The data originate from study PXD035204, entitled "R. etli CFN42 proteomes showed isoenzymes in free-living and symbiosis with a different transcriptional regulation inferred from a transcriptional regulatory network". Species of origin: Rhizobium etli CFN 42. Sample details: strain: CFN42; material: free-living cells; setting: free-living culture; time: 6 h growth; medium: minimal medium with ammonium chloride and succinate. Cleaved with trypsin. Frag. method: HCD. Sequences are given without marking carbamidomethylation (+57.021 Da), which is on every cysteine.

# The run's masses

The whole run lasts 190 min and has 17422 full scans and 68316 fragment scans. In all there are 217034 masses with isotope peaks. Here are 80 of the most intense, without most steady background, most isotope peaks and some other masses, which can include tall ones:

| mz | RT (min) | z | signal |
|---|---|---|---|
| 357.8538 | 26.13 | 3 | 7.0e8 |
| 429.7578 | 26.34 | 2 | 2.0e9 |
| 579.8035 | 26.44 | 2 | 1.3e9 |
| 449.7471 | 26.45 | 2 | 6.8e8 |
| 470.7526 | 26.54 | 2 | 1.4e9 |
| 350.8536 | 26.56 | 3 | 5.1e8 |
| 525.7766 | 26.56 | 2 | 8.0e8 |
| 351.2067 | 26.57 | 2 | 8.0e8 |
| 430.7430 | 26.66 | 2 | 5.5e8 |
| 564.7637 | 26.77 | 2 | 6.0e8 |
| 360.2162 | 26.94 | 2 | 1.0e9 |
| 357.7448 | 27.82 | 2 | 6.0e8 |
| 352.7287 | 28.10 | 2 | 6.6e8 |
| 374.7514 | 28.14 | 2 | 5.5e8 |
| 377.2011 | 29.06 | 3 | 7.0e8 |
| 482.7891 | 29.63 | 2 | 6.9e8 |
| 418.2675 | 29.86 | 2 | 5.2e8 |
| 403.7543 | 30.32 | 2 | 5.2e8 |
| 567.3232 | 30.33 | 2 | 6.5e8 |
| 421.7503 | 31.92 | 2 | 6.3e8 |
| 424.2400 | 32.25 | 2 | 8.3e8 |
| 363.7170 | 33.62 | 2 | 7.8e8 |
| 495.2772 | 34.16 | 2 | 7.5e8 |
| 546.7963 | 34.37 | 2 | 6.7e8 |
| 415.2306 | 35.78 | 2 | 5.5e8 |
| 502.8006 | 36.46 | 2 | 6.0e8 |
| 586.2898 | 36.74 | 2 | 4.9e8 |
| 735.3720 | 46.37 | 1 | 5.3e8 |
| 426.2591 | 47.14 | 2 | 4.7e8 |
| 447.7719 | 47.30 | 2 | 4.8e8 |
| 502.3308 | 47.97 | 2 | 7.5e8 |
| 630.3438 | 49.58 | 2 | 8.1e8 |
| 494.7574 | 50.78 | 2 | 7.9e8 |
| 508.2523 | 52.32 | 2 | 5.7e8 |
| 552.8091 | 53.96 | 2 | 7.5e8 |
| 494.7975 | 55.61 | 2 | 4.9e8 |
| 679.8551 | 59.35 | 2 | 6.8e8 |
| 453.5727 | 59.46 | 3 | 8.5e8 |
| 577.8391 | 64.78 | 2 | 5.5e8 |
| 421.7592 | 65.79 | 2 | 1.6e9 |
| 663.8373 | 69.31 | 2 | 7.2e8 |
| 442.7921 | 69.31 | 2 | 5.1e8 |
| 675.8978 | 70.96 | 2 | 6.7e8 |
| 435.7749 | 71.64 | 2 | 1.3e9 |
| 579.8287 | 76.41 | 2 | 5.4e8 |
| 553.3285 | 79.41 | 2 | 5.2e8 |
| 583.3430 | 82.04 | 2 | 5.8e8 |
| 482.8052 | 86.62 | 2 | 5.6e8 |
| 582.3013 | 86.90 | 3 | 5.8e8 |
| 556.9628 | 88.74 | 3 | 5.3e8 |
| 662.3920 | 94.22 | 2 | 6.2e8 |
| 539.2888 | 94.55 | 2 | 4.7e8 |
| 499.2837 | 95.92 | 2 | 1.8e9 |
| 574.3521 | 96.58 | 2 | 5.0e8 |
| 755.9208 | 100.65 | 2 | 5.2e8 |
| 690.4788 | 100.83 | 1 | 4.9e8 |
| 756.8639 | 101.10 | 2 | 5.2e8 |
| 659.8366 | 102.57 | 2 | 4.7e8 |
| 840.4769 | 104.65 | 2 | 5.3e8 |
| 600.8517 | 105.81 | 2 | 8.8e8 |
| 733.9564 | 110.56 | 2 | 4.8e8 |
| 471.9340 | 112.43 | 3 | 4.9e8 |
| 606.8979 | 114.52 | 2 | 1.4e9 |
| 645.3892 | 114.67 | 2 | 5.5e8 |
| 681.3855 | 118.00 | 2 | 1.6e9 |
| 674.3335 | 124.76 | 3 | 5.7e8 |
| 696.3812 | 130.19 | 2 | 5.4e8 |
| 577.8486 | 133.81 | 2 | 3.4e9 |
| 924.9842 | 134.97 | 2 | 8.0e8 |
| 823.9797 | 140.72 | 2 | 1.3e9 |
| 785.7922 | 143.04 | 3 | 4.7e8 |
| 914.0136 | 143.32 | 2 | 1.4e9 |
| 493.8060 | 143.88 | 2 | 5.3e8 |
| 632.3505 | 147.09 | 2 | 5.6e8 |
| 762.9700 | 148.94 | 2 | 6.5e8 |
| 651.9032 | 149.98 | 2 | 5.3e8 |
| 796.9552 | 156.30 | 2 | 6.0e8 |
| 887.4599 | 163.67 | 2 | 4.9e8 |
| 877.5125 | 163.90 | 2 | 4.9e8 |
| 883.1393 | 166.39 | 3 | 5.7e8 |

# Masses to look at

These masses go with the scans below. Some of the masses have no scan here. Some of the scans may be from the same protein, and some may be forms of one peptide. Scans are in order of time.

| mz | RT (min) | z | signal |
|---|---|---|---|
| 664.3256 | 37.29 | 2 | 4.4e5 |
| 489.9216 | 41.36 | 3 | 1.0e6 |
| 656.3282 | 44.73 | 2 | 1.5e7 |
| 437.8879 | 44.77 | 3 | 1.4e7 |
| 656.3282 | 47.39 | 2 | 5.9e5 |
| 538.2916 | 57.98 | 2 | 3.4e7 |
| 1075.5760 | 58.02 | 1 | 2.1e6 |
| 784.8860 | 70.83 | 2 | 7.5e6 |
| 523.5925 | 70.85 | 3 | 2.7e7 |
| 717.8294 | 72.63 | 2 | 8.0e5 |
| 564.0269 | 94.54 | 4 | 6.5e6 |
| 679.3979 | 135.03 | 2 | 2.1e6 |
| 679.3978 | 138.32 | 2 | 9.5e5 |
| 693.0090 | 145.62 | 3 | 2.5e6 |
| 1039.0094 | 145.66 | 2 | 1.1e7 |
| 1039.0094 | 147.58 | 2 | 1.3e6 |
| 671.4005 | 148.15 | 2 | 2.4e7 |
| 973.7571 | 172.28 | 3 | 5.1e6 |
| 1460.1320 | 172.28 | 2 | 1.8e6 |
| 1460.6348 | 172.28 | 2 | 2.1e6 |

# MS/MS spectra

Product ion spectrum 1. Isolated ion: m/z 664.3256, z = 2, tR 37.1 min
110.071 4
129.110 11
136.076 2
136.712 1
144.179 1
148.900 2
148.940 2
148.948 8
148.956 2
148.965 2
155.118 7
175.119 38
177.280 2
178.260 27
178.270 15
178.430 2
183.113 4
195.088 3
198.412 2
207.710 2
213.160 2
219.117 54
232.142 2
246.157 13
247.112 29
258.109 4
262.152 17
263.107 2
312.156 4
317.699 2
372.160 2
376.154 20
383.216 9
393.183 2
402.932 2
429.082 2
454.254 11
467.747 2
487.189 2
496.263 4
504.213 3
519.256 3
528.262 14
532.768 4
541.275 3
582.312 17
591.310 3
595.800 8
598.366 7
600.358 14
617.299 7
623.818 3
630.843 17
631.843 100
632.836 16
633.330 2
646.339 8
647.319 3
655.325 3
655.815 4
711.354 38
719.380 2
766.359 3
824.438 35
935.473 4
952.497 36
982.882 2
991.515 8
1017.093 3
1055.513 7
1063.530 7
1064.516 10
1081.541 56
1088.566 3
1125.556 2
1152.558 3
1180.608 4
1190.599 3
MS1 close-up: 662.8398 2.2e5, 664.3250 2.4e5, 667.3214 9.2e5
Sequence: M(ox)VEQLEQAHAR, 99%
Labelled peaks:
mz,ion
110.071,Imm-H
175.119,y1
183.113,b2-CH4SO
219.117,a2
246.157,y2
247.112,b2
258.109,internal-EQ
312.156,b3-CH4SO
376.154,b3
383.216,y3
454.254,y4
467.747,y8-H2O²⁺
487.189,b4-NH3
504.213,b4
541.275,y9²⁺
582.312,y5
617.299,b5
655.325,parent-H2O²⁺
655.815,parent-NH3²⁺
711.354,y6
824.438,y7
935.473,y8-NH3
952.497,y8
1063.530,y9-H2O
1064.516,y9-NH3
1081.541,y9
1180.608,y10

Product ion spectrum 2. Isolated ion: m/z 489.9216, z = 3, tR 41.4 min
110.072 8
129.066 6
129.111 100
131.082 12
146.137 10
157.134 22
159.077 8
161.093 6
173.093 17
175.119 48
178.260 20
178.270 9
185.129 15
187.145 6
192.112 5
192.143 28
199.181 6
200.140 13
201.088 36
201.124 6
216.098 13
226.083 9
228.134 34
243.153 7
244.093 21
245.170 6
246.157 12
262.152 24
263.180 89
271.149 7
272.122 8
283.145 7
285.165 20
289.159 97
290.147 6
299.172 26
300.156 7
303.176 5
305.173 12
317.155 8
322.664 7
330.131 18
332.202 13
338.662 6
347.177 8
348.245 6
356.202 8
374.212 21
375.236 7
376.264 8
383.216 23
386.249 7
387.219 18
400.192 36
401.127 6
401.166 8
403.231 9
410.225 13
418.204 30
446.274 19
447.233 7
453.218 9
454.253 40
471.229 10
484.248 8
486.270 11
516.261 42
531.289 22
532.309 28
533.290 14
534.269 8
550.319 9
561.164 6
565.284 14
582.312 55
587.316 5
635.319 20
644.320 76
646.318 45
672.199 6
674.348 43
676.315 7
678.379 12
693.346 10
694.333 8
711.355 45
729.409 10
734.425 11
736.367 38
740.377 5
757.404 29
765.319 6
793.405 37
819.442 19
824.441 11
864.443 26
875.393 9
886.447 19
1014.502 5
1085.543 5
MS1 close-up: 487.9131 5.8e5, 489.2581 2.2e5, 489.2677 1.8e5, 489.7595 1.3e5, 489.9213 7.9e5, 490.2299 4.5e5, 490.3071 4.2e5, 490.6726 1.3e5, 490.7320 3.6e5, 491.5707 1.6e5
Compared with scan 1, the neutral mass is about 140.11 Da heavier. Shared peaks include scan 1's y1, y2, y3, y4, y5, y6 and y7. Shifted by that mass: scan 1's b2 to 387.219 (b3 here), b3 to 516.261 (b4 here), b4 to 644.320 (b5 here), b5 to 757.404 (b6 here).
Sequence: RMVEQLEQAHAR, 99%
Labelled peaks:
mz,ion
110.072,Imm-H
175.119,y1
192.112,y3²⁺
246.157,y2
283.145,y5-NH3²⁺
322.664,b5²⁺
347.177,y6-H2O²⁺
383.216,y3
387.219,b3
454.253,y4
484.248,parent-NH3³⁺
516.261,b4
534.269,b9-H2O²⁺
565.284,y5-NH3
582.312,y5
644.320,b5
693.346,y6-H2O
694.333,y6-NH3
711.355,y6
729.409,a6
740.377,b6-NH3
757.404,b6
824.441,y7
886.447,b7
1014.502,b8
1085.543,b9

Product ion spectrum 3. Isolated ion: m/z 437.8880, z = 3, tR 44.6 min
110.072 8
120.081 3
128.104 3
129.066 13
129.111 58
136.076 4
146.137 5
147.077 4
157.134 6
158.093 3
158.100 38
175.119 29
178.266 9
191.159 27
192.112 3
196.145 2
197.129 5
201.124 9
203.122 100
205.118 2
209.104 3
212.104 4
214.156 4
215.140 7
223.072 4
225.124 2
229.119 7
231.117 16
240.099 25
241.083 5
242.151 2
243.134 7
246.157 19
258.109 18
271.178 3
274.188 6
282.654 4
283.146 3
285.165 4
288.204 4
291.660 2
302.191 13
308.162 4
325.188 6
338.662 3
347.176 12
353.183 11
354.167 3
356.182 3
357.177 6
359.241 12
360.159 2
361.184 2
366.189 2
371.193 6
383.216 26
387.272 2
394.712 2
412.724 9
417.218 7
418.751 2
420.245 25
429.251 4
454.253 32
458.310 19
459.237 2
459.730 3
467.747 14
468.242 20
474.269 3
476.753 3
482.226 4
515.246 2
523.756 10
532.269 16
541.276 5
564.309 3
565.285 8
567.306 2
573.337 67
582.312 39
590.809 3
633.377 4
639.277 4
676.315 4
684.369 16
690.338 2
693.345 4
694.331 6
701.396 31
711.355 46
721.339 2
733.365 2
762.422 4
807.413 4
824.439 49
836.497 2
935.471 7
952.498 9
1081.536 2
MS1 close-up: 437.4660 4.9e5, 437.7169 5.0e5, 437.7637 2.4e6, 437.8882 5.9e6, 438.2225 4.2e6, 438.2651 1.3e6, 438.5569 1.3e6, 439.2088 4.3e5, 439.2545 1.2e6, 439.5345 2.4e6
Relative to scan 1, this peptide measures about 15.99 Da lighter. Shared peaks include that scan's y3, y4, y5, y6, y7, y8, y9 and y9²⁺. Moved by the same mass: scan 1's b2 to 231.117, b3 to 360.159.
Sequence: MVEQLEQAHAR, 99%
Labelled peaks:
mz,ion
110.072,Imm-H
158.093,y1-NH3
175.119,y1
192.112,y3²⁺
201.124,internal-VE-CO
203.122,a2
209.104,internal-AH
214.156,internal-QL-CO
215.140,internal-LE-CO
225.124,internal-LE-H2O
229.119,internal-VE
231.117,b2
240.099,internal-EQ-H2O
242.151,internal-QL
243.134,internal-LE
246.157,y2
258.109,internal-EQ
283.146,y5-NH3²⁺
291.660,y5²⁺
347.176,y6-H2O²⁺
353.183,internal-EQL-H2O
356.182,y6²⁺
357.177,internal-VEQ
360.159,b3
361.184,y9³⁺
366.189,y3-NH3
371.193,internal-EQL
383.216,y3
412.724,y7²⁺
454.253,y4
467.747,y8-H2O²⁺
468.242,y8-NH3²⁺
476.753,y8²⁺
532.269,y9-H2O²⁺
541.276,y9²⁺
565.285,y5-NH3
582.312,y5
590.809,y10²⁺
693.345,y6-H2O
694.331,y6-NH3
711.355,y6
807.413,y7-NH3
824.439,y7
935.471,y8-NH3
952.498,y8
1081.536,y9

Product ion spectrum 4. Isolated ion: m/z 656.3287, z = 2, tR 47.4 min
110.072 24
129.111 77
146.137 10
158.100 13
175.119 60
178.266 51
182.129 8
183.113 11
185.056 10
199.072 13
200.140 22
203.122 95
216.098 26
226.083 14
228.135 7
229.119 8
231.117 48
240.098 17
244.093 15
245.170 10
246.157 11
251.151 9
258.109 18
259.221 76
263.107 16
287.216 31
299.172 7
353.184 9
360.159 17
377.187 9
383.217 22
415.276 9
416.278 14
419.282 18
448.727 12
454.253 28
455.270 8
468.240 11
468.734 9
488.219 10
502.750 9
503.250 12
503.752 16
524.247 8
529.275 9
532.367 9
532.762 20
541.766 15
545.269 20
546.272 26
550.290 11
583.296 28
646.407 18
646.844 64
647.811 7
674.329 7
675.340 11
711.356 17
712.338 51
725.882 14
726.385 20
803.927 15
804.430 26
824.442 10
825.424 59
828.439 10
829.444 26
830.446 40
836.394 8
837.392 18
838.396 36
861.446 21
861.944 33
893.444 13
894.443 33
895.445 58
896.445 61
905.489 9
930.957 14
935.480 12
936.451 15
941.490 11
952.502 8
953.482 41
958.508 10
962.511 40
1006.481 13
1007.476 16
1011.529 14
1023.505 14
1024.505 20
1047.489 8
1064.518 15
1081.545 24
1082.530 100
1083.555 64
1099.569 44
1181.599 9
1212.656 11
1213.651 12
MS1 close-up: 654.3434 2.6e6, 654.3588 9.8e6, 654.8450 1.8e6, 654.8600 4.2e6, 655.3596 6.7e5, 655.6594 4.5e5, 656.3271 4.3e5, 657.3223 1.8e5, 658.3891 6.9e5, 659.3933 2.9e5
Same neutral mass as scan 3, at another charge, but 3 min later. Recurring here: that scan's y1, y2, y3, y4, y6, y7, y8 and y9.
Sequence: MVEQLEQAHAR, 98%
Labelled peaks:
mz,ion
110.072,Imm-H
175.119,y1
203.122,a2
231.117,b2
246.157,y2
360.159,b3
383.217,y3
454.253,y4
468.240,y8-NH3²⁺
488.219,b4
532.762,y9-NH3²⁺
583.296,b5-H2O
647.811,parent-NH3²⁺
711.356,y6
712.338,b6-H2O
824.442,y7
935.480,y8-NH3
952.502,y8
1064.518,y9-NH3
1081.545,y9

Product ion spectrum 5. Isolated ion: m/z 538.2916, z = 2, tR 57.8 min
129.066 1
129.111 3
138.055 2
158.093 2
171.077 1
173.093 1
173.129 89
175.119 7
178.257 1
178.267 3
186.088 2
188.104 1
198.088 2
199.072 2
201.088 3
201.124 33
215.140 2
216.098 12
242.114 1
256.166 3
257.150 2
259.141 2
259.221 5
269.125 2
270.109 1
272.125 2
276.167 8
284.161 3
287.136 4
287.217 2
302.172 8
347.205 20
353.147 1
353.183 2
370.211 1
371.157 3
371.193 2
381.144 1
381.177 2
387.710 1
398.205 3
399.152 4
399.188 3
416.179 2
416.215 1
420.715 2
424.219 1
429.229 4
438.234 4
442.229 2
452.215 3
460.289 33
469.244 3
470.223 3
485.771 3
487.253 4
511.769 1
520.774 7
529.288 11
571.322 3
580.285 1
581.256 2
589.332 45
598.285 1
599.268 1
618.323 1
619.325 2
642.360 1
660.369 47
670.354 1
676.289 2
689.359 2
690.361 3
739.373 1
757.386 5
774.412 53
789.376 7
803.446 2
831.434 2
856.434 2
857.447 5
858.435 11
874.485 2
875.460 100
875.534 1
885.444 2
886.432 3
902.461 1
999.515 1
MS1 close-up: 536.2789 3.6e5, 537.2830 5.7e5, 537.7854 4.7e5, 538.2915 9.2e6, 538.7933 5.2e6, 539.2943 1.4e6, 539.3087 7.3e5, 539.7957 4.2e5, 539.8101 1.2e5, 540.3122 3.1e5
Sequence: SLTNAELATR, 99%
Labelled peaks:
mz,ion
158.093,y1-NH3
173.093,internal-AT
173.129,a2
175.119,y1
186.088,internal-NA
188.104,internal-TN-CO
198.088,internal-TN-H2O
201.088,internal-AE
201.124,b2
215.140,internal-LT
216.098,internal-TN
259.141,y2-NH3
269.125,internal-TNA-H2O
276.167,y2
284.161,b3-H2O
287.136,internal-TNA
302.172,b3
347.205,y3
387.710,y7²⁺
398.205,b4-H2O
399.188,b4-NH3
416.179,internal-TNAE
416.215,b4
429.229,y8-H2O²⁺
438.234,y8²⁺
460.289,y4
469.244,b5-H2O
470.223,b5-NH3
485.771,y9-H2O²⁺
487.253,b5
529.288,parent-H2O²⁺
571.322,y5-H2O
589.332,y5
598.285,b6-H2O
599.268,b6-NH3
642.360,y6-H2O
660.369,y6
757.386,y7-NH3
774.412,y7
857.447,y8-H2O
858.435,y8-NH3
875.460,y8

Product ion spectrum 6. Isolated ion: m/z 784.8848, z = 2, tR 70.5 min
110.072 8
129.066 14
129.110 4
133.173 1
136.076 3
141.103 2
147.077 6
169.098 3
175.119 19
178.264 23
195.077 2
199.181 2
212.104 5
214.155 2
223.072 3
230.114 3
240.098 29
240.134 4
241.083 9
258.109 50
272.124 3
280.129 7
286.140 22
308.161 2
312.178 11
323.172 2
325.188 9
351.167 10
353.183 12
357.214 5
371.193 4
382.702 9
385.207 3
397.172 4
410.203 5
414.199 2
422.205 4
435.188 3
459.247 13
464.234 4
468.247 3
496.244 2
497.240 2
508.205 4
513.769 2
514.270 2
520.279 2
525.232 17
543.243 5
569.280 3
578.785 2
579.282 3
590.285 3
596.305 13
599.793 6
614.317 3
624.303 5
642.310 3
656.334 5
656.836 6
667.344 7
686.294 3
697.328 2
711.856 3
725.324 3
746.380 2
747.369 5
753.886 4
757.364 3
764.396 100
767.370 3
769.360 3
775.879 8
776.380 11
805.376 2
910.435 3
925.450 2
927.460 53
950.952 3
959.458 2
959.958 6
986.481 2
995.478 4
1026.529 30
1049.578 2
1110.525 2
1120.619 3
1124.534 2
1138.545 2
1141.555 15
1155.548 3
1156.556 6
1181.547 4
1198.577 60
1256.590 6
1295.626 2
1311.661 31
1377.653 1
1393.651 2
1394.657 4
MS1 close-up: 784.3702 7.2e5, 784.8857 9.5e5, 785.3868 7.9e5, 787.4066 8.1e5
Sequence: EQIGDVYPAHFHR, 99%
Labelled peaks:
mz,ion
110.072,Imm-H
136.076,Imm-Y
141.103,internal-PA-CO
169.098,internal-PA
175.119,y1
230.114,a2
240.098,b2-H2O
241.083,b2-NH3
258.109,b2
272.124,internal-GDV
286.140,internal-IGD
312.178,y2
353.183,b3-H2O
371.193,b3
382.702,y6²⁺
385.207,internal-IGDV
410.203,b4-H2O
414.199,internal-QIGD
435.188,internal-GDVY
459.247,y3
464.234,y7²⁺
513.769,y8²⁺
514.270,y8²⁺ 13C
525.232,b5-H2O
543.243,b5
579.282,y4-NH3
590.285,internal-PAHFH
596.305,y4
599.793,y10²⁺
614.317,a6
624.303,b6-H2O
642.310,b6
656.334,y11²⁺
656.836,y11²⁺ 13C
667.344,y5
711.856,y12-NH3²⁺
747.369,y6-NH3
764.396,y6
775.879,parent-H2O²⁺
776.380,parent-H2O²⁺ 13C
805.376,b7
910.435,y7-NH3
927.460,y7
1026.529,y8
1110.525,b10
1124.534,y9-NH3
1141.555,y9
1181.547,y10-NH3
1198.577,y10
1311.661,y11
1394.657,b12

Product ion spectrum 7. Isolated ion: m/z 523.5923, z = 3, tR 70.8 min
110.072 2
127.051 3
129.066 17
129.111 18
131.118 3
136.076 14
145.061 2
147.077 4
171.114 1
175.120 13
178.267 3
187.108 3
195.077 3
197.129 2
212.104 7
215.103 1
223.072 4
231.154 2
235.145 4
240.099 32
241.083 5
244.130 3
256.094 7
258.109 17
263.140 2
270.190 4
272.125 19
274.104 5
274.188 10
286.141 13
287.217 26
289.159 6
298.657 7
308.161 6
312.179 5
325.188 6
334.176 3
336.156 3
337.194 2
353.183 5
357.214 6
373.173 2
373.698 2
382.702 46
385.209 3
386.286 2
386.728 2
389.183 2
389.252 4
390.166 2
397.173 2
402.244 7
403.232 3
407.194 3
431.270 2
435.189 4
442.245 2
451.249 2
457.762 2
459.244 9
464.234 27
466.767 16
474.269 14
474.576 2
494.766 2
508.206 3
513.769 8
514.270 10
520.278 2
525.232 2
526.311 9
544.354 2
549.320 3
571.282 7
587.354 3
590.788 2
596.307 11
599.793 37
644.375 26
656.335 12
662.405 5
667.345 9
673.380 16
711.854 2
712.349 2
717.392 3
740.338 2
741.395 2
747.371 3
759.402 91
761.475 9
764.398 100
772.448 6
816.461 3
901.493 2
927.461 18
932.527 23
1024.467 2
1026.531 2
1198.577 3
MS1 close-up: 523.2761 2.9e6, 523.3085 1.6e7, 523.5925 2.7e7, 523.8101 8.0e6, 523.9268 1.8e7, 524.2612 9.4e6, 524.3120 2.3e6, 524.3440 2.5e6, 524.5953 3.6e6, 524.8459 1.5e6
The same neutral mass as scan 6, in a different charge state and at about the same time. The peaks in common include that scan's y6²⁺, y7, y7²⁺, y8, y8²⁺, y10, y10²⁺ and y11²⁺.
Sequence: EQIGDVYPAHFHR, 99%
Labelled peaks:
mz,ion
110.072,Imm-H
136.076,Imm-Y
171.114,internal-IG
175.120,y1
187.108,internal-DV-CO
215.103,internal-DV
235.145,internal-VY-CO
240.099,b2-H2O
241.083,b2-NH3
258.109,b2
263.140,internal-VY
272.125,internal-GDV
286.141,internal-IGD
298.657,y4²⁺
312.179,y2
334.176,y5²⁺
353.183,b3-H2O
382.702,y6²⁺
385.209,internal-IGDV
435.189,internal-GDVY
459.244,y3
464.234,y7²⁺
513.769,y8²⁺
514.270,y8²⁺ 13C
525.232,b5-H2O
571.282,y9²⁺
590.788,y10-H2O²⁺
596.307,y4
599.793,y10²⁺
656.335,y11²⁺
667.345,y5
711.854,y12-NH3²⁺
747.371,y6-NH3
764.398,y6
927.461,y7
1026.531,y8
1198.577,y10

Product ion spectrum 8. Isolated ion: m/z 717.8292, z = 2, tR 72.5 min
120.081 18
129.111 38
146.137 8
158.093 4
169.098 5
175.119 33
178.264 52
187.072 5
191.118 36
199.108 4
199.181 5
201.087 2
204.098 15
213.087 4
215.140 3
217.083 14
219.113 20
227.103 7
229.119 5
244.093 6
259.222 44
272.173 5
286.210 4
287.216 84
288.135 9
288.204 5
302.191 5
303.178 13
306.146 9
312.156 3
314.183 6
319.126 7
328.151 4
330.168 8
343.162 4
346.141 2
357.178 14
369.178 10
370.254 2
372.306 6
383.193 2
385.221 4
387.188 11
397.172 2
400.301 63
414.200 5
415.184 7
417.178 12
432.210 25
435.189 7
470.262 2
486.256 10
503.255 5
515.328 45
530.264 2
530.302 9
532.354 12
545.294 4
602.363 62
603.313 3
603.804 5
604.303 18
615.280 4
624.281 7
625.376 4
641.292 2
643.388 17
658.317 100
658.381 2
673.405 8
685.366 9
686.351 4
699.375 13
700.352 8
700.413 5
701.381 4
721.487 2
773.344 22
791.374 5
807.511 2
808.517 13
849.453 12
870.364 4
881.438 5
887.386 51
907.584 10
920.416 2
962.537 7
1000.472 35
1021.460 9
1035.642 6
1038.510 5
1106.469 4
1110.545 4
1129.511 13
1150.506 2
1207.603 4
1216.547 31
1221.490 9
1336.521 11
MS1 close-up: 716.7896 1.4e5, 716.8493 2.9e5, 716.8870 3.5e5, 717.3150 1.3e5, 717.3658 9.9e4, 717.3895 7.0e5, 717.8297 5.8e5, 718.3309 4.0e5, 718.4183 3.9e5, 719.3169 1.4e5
Sequence: AFSELNDPEEQR, 99%
Labelled peaks:
mz,ion
120.081,Imm-F
158.093,y1-NH3
175.119,y1
191.118,a2
219.113,b2
288.135,b3-H2O
303.178,y2
306.146,b3
312.156,internal-SEL-H2O
330.168,internal-SEL
343.162,internal-LND
357.178,internal-ELN
417.178,b4-H2O
435.189,b4
530.264,b5-H2O
641.292,y5-NH3
658.317,y5
773.344,y6
870.364,y7-NH3
887.386,y7
1000.472,y8
1129.511,y9
1216.547,y10

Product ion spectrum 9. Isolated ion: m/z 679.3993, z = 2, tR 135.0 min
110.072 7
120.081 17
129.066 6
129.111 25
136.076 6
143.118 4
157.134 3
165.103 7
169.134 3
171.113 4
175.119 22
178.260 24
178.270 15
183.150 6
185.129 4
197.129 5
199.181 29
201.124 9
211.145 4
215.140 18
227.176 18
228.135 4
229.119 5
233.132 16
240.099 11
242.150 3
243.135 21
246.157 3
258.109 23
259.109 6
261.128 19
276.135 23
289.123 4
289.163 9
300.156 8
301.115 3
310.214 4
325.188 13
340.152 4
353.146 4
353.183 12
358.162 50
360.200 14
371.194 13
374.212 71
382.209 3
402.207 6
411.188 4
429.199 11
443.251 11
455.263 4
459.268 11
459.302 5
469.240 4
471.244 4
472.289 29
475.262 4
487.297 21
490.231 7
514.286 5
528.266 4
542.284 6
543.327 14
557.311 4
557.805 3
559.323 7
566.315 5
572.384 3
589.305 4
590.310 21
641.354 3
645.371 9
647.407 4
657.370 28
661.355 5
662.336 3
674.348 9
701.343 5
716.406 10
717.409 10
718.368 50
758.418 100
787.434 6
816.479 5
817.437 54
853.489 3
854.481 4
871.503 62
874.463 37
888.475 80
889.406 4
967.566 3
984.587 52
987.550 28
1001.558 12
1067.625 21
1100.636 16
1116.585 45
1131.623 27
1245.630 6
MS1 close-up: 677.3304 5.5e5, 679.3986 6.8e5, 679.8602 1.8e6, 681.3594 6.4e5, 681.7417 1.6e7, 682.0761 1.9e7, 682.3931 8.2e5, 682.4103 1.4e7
Sequence: LIM(ox)LLTNAPSIR, 99%
Labelled peaks:
mz,ion
175.119,y1
199.181,a2
227.176,b2
310.214,b3-CH4SO
374.212,b3
455.263,y4-NH3
459.302,a4
472.289,y4
475.262,internal-M(ox)LLT
487.297,b4
543.327,y5
557.311,y10-H2O²⁺
557.805,y10-NH3²⁺
566.315,y10²⁺
657.370,y6
758.418,y7
853.489,y8-H2O
854.481,y8-NH3
871.503,y8
967.566,y9-NH3
984.587,y9
1067.625,y10-CH4SO
1131.623,y10

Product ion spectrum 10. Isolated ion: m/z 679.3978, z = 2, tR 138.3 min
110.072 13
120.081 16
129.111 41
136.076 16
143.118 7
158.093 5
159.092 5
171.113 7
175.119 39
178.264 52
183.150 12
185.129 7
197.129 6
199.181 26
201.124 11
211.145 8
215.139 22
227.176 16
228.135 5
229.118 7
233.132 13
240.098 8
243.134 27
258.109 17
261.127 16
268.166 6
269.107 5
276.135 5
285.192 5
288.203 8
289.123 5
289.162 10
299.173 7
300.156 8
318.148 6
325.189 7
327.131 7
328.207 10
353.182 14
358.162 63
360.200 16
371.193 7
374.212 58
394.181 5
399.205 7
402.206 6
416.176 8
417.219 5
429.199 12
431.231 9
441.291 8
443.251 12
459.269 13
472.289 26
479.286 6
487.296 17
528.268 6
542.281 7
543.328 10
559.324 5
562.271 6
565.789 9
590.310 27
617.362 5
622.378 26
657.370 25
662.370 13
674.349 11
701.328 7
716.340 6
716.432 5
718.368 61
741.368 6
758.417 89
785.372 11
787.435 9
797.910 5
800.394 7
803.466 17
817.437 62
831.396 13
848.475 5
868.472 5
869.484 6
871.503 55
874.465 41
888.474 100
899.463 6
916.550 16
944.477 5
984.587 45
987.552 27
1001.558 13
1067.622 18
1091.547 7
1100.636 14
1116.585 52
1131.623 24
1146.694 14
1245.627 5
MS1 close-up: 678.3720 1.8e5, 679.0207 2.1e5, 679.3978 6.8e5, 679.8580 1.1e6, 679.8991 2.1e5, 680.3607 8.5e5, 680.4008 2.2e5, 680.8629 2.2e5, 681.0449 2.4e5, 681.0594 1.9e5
Same precursor as scan 9, but 3 min later. Recurring here: that scan's y1, y4, y5, y6, y7, y8, y9 and y10.
Sequence: LIM(ox)LLTNAPSIR, 99%
Labelled peaks:
mz,ion
158.093,y1-NH3
175.119,y1
199.181,a2
227.176,b2
288.203,y2
374.212,b3
472.289,y4
487.296,b4
543.328,y5
657.370,y6
758.417,y7
869.484,b8-NH3
871.503,y8
984.587,y9
1067.622,y10-CH4SO
1131.623,y10

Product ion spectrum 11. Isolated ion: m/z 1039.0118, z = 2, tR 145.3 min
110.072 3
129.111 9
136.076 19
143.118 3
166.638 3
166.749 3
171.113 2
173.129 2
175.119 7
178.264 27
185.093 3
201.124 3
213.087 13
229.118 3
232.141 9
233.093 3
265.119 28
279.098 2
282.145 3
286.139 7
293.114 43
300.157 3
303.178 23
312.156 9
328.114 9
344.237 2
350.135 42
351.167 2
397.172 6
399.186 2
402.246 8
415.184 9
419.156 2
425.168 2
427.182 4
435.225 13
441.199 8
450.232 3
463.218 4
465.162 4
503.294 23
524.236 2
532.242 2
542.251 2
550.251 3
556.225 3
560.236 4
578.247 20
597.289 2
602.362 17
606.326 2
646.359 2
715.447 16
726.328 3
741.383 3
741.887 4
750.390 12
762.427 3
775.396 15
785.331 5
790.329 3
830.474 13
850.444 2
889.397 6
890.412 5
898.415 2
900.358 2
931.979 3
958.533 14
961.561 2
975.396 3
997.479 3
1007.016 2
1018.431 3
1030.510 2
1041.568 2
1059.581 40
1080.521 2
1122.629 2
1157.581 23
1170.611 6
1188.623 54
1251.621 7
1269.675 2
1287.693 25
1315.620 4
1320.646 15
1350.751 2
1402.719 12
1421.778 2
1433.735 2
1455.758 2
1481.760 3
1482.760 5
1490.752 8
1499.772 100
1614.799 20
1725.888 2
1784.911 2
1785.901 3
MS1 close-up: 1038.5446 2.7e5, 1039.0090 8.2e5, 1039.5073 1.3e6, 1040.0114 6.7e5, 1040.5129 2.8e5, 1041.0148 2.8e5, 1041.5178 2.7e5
Sequence: YEGLDPDVETQDIVTVAGR, 99%
Labelled peaks:
mz,ion
136.076,Imm-Y
143.118,internal-GL-CO
171.113,internal-GL
173.129,internal-VT-CO
175.119,y1
185.093,internal-DP-CO
201.124,internal-VT
213.087,internal-DP
229.118,internal-LD
232.141,y2
265.119,a2
282.145,internal-EGL-H2O
286.139,internal-GLD
293.114,b2
300.157,internal-EGL
303.178,y3
312.156,internal-PDV
328.114,internal-DPD
350.135,b3
402.246,y4
415.184,internal-EGLD
427.182,internal-DPDV
435.225,a4
441.199,internal-LDPD
463.218,b4
503.294,y5
550.251,a5
560.236,b5-H2O
578.247,b5
602.362,y6
715.447,y7
741.383,y14-H2O²⁺
741.887,y14-H2O²⁺ 13C
750.390,y14²⁺
790.329,b7
830.474,y8
889.397,b8
958.533,y9
1018.431,b9
1041.568,y10-H2O
1059.581,y10
1170.611,y11-H2O
1188.623,y11
1269.675,y12-H2O
1287.693,y12
1402.719,y13
1481.760,y14-H2O
1482.760,y14-H2O 13C
1499.772,y14
1614.799,y15
1784.911,y17
1785.901,y17 13C

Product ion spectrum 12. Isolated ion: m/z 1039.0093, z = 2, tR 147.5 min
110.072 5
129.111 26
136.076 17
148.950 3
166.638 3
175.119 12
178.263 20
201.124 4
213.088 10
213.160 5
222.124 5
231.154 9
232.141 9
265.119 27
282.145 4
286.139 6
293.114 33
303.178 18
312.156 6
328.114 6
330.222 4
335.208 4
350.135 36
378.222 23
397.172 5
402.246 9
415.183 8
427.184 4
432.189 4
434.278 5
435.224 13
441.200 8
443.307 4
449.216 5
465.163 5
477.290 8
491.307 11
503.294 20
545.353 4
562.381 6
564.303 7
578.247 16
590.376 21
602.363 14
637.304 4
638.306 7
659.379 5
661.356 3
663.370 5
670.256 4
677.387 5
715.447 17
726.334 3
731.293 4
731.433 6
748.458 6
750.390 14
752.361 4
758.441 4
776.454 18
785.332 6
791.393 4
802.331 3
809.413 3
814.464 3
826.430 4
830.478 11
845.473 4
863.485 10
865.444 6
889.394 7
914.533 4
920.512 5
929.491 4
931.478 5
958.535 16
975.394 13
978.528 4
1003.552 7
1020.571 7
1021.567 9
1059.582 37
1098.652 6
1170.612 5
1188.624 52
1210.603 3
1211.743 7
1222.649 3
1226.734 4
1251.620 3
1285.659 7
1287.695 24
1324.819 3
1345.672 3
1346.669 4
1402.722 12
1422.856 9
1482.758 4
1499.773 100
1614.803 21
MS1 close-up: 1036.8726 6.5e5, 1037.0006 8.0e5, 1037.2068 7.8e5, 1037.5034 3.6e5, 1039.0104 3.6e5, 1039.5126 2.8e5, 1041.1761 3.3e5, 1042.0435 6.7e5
Same precursor as scan 11, but 2 min later. Recurring here: scan 11's y9, y10, y11, y12, y13, y14, y14²⁺ and y15.
Sequence: YEGLDPDVETQDIVTVAGR, 99%
Labelled peaks:
mz,ion
136.076,Imm-Y
175.119,y1
201.124,internal-VT
213.088,internal-DP
213.160,internal-IV
232.141,y2
265.119,a2
286.139,internal-GLD
293.114,b2
303.178,y3
312.156,internal-PDV
328.114,internal-DPD
350.135,b3
402.246,y4
415.183,internal-EGLD
427.184,internal-DPDV
441.200,internal-LDPD
503.294,y5
578.247,b5
602.363,y6
715.447,y7
750.390,y14²⁺
830.478,y8
889.394,b8
958.535,y9
1059.582,y10
1170.612,y11-H2O
1188.624,y11
1287.695,y12
1402.722,y13
1482.758,y14-NH3
1499.773,y14
1614.803,y15

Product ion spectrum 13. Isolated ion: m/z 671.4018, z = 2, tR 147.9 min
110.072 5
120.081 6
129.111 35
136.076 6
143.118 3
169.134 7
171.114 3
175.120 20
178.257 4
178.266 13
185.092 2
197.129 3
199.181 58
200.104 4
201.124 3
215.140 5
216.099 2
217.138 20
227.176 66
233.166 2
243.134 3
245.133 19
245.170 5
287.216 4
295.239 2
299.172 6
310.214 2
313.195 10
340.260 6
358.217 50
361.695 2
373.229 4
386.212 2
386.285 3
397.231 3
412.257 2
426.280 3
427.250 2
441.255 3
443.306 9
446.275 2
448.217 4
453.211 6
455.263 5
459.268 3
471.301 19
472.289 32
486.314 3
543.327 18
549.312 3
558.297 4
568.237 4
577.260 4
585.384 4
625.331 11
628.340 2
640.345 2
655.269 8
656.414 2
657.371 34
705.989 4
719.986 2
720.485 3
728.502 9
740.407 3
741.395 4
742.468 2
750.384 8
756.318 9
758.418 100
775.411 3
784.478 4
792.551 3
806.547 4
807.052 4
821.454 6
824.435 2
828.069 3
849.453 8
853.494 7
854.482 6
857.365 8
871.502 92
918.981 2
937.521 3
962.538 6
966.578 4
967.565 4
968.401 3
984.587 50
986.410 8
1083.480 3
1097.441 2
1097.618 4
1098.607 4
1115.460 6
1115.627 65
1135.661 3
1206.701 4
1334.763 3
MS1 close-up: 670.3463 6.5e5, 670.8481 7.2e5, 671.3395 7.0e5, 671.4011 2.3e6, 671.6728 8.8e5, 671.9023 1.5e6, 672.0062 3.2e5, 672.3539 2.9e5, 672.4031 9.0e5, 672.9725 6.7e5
Compared with scan 10, the neutral mass is about 15.99 Da lighter. Shared peaks include that scan's b2, y1, y4, y5, y6, y7, y8 and y9. Shifted by that mass: scan 10's b3 to 358.217, b4 to 471.301, y10 to 1115.627.
Sequence: LIMLLTNAPSIR, 99%
Labelled peaks:
mz,ion
175.120,y1
185.092,internal-PS
197.129,internal-LT-H2O
199.181,a2
201.124,internal-SI
215.140,internal-LT
216.099,internal-TN
217.138,internal-IM-CO
227.176,b2
245.133,internal-IM
358.217,b3
427.250,y8-H2O²⁺
443.306,a4
455.263,y4-NH3
459.268,internal-MLLT
471.301,b4
472.289,y4
543.327,y5
549.312,y10-H2O²⁺
640.345,y6-NH3
657.371,y6
740.407,y7-H2O
741.395,y7-NH3
758.418,y7
853.494,b8-NH3
854.482,y8-NH3
871.502,y8
966.578,y9-H2O
967.565,b9
984.587,y9
1097.618,y10-H2O
1098.607,y10-NH3
1115.627,y10

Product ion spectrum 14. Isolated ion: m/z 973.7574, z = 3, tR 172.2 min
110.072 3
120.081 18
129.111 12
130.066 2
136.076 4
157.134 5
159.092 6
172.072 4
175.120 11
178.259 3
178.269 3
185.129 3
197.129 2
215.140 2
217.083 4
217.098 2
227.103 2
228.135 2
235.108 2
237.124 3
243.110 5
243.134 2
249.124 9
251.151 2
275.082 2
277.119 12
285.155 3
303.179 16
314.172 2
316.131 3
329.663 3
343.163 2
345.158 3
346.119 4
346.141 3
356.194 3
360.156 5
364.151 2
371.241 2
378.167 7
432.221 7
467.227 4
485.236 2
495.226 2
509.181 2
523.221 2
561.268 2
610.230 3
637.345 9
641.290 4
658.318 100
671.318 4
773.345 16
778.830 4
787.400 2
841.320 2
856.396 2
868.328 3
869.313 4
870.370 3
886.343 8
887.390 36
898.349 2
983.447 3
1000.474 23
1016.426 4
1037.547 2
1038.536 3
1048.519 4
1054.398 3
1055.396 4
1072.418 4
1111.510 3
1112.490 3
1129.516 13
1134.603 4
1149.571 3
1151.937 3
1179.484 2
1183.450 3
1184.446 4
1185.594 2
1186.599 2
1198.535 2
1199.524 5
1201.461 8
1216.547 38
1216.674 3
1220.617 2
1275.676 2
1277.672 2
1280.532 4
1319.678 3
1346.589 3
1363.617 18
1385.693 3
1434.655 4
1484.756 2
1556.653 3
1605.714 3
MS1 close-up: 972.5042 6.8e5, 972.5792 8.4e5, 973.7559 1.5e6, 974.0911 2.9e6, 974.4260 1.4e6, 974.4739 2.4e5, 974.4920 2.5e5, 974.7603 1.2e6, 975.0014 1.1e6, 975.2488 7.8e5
Against scan 8, the neutral mass is about 1484.61 Da heavier. Shared peaks include scan 8's y1, y2, y5, y6, y7, y8, y9 and y10.
Sequence: FETYCNAWELGNAFSELNDPEEQR, 99%
Labelled peaks:
mz,ion
120.081,Imm-F
136.076,Imm-Y
159.092,Imm-W
172.072,internal-GN
175.120,y1
215.140,internal-EL-CO
217.083,internal-SE
217.098,internal-FS-H2O
227.103,internal-PE
228.135,internal-LN
235.108,internal-FS
243.110,internal-GNA
243.134,internal-EL
249.124,a2
275.082,internal-CN
277.119,b2
285.155,internal-LGN
303.179,y2
316.131,internal-WE
329.663,y5²⁺
343.163,internal-LND
346.119,internal-CNA
346.141,internal-FSE-H2O
356.194,internal-LGNA
360.156,b3-H2O
364.151,internal-FSE
378.167,b3
432.221,y3
509.181,internal-YCNA
523.221,b4-H2O
561.268,y4
641.290,y5-NH3
658.318,y5
773.345,y6
868.328,b7-H2O
869.313,b7-NH3
870.370,y7-NH3
886.343,b7
887.390,y7
983.447,y8-NH3
1000.474,y8
1055.396,b8-NH3
1072.418,b8
1111.510,y9-H2O
1112.490,y9-NH3
1129.516,y9
1183.450,b9-H2O
1184.446,b9-NH3
1198.535,y10-H2O
1199.524,y10-NH3
1201.461,b9
1216.547,y10
1346.589,y11-NH3
1363.617,y11
1434.655,y12
1556.653,b13
1605.714,y14

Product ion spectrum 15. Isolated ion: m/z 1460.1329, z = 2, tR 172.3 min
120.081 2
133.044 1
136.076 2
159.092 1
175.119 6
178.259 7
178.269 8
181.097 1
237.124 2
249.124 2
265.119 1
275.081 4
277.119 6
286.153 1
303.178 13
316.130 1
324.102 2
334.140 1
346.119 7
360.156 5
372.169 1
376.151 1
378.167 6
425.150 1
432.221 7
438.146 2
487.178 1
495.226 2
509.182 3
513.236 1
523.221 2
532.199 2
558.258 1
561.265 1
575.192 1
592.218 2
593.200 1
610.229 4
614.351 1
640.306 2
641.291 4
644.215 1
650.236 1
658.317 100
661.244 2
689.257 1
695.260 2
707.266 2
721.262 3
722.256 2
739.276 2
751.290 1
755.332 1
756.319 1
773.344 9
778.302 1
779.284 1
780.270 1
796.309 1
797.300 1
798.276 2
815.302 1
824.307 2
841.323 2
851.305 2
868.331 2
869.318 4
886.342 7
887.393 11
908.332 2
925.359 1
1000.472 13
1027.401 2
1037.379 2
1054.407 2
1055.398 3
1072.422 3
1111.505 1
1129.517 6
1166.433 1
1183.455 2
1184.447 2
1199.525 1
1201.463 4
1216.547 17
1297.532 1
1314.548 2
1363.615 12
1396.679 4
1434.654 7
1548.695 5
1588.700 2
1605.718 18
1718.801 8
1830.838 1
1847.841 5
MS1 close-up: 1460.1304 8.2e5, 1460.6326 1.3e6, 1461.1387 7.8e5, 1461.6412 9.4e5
The same neutral mass as scan 14, at another charge and at about the same time. Shared peaks include scan 14's y6, y7, y8, y9, y10, y11, y12 and y14.
Sequence: FETYCNAWELGNAFSELNDPEEQR, 99%
Labelled peaks:
mz,ion
120.081,Imm-F
133.044,Imm-C(cam)
136.076,Imm-Y
159.092,Imm-W
175.119,y1
237.124,internal-TY-CO
249.124,a2
265.119,internal-TY
275.081,internal-CN
277.119,b2
286.153,y2-NH3
303.178,y2
316.130,internal-WE
324.102,internal-YC
346.119,internal-CNA
360.156,b3-H2O
372.169,internal-NAW
378.167,b3
425.150,internal-TYC
432.221,y3
438.146,internal-YCN
509.182,internal-YCNA
523.221,b4-H2O
532.199,internal-CNAW
561.265,y4
640.306,y5-H2O
641.291,y5-NH3
658.317,y5
755.332,y6-H2O
756.319,y6-NH3
773.344,y6
797.300,b6-H2O
798.276,b6-NH3
815.302,b6
868.331,b7-H2O
869.318,b7-NH3
886.342,b7
887.393,y7
1000.472,y8
1054.407,b8-H2O
1055.398,b8-NH3
1072.422,b8
1111.505,y9-H2O
1129.517,y9
1183.455,b9-H2O
1184.447,b9-NH3
1199.525,y10-NH3
1201.463,b9
1216.547,y10
1297.532,b10-NH3
1314.548,b10
1363.615,y11
1434.654,y12
1548.695,y13
1588.700,y14-NH3
1605.718,y14
1718.801,y15
1847.841,y16

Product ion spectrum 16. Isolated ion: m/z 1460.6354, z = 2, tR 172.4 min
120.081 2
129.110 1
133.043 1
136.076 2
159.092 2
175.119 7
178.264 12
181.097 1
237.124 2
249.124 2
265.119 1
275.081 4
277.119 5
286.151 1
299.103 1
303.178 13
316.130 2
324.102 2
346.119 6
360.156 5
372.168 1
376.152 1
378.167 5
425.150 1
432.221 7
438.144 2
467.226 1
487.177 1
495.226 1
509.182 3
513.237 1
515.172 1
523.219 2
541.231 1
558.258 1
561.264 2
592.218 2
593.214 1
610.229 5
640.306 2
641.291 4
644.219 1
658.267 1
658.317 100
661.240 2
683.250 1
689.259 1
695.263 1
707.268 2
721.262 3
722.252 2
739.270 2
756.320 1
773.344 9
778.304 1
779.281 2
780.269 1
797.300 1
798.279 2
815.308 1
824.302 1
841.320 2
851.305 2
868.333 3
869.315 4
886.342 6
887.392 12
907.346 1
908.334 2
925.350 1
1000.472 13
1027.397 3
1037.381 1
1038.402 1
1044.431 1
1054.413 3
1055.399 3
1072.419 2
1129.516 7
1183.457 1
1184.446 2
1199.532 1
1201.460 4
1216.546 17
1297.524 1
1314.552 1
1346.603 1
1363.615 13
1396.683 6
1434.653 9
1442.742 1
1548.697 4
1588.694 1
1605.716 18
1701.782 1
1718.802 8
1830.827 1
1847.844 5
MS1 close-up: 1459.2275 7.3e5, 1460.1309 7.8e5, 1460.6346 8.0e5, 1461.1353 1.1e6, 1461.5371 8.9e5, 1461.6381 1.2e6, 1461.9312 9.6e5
Sequence: FETYCNAWELGNAFSELNDPEEQR picked at isotope +1, 99%
Labelled peaks:
mz,ion
120.081,Imm-F
133.043,Imm-C(cam)
136.076,Imm-Y
159.092,Imm-W
175.119,y1
237.124,internal-TY-CO
249.124,a2
265.119,internal-TY
275.081,internal-CN
277.119,b2
286.151,y2-NH3
303.178,y2
316.130,internal-WE
324.102,internal-YC
346.119,internal-CNA
360.156,b3-H2O
372.168,internal-NAW
378.167,b3
425.150,internal-TYC
432.221,y3
438.144,internal-YCN
509.182,internal-YCNA
513.237,a4
523.219,b4-H2O
541.231,b4
561.264,y4
640.306,y5-H2O
641.291,y5-NH3
658.317,y5
683.250,b5-H2O
756.320,y6-NH3
773.344,y6
797.300,b6-H2O
798.279,b6-NH3
815.308,b6
868.333,b7-H2O
869.315,b7-NH3
886.342,b7
887.392,y7
1000.472,y8
1044.431,a8
1054.413,b8-H2O
1055.399,b8-NH3
1072.419,b8
1129.516,y9
1183.457,b9-H2O
1184.446,b9-NH3
1201.460,b9
1216.546,y10
1297.524,b10-NH3
1314.552,b10
1363.615,y11
1434.653,y12
1548.697,y13
1588.694,y14-NH3
1605.716,y14
1701.782,y15-NH3
1718.802,y15
1830.827,y16-NH3
1847.844,y16

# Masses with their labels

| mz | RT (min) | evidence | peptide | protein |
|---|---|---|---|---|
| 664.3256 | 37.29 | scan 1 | M(ox)VEQLEQAHAR | lysS |
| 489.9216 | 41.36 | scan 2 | RMVEQLEQAHAR | lysS |
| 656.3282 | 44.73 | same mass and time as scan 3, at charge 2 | MVEQLEQAHAR | lysS |
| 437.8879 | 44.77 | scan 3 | MVEQLEQAHAR | lysS |
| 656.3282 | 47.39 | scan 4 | MVEQLEQAHAR | lysS |
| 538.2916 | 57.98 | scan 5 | SLTNAELATR | lysS |
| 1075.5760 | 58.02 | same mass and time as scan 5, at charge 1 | SLTNAELATR | lysS |
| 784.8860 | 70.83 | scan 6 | EQIGDVYPAHFHR | lysS |
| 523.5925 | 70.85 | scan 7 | EQIGDVYPAHFHR | lysS |
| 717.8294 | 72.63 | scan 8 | AFSELNDPEEQR | lysS |
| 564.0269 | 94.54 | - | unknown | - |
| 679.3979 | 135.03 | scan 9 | LIM(ox)LLTNAPSIR | lysS |
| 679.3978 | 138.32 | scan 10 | LIM(ox)LLTNAPSIR | lysS |
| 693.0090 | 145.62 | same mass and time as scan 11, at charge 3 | YEGLDPDVETQDIVTVAGR | lysS |
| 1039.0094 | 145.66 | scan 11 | YEGLDPDVETQDIVTVAGR | lysS |
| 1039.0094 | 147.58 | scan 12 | YEGLDPDVETQDIVTVAGR | lysS |
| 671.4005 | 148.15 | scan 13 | LIMLLTNAPSIR | lysS |
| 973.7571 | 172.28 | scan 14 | FETYCNAWELGNAFSELNDPEEQR | lysS |
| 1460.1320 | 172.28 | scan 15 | FETYCNAWELGNAFSELNDPEEQR | lysS |
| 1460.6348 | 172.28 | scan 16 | FETYCNAWELGNAFSELNDPEEQR picked at isotope +1 | lysS |

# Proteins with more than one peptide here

- Scans 1, 2, 3, 4, 5, 6, 7, 8, 9, 10, 11, 12, 13, 14, 15 and 16: 8 peptides of Lysine--tRNA ligase (lysS, Q2K424). These scans cover residues 27-68, 406-429, 431-442 and 474-485 of its 498 residues.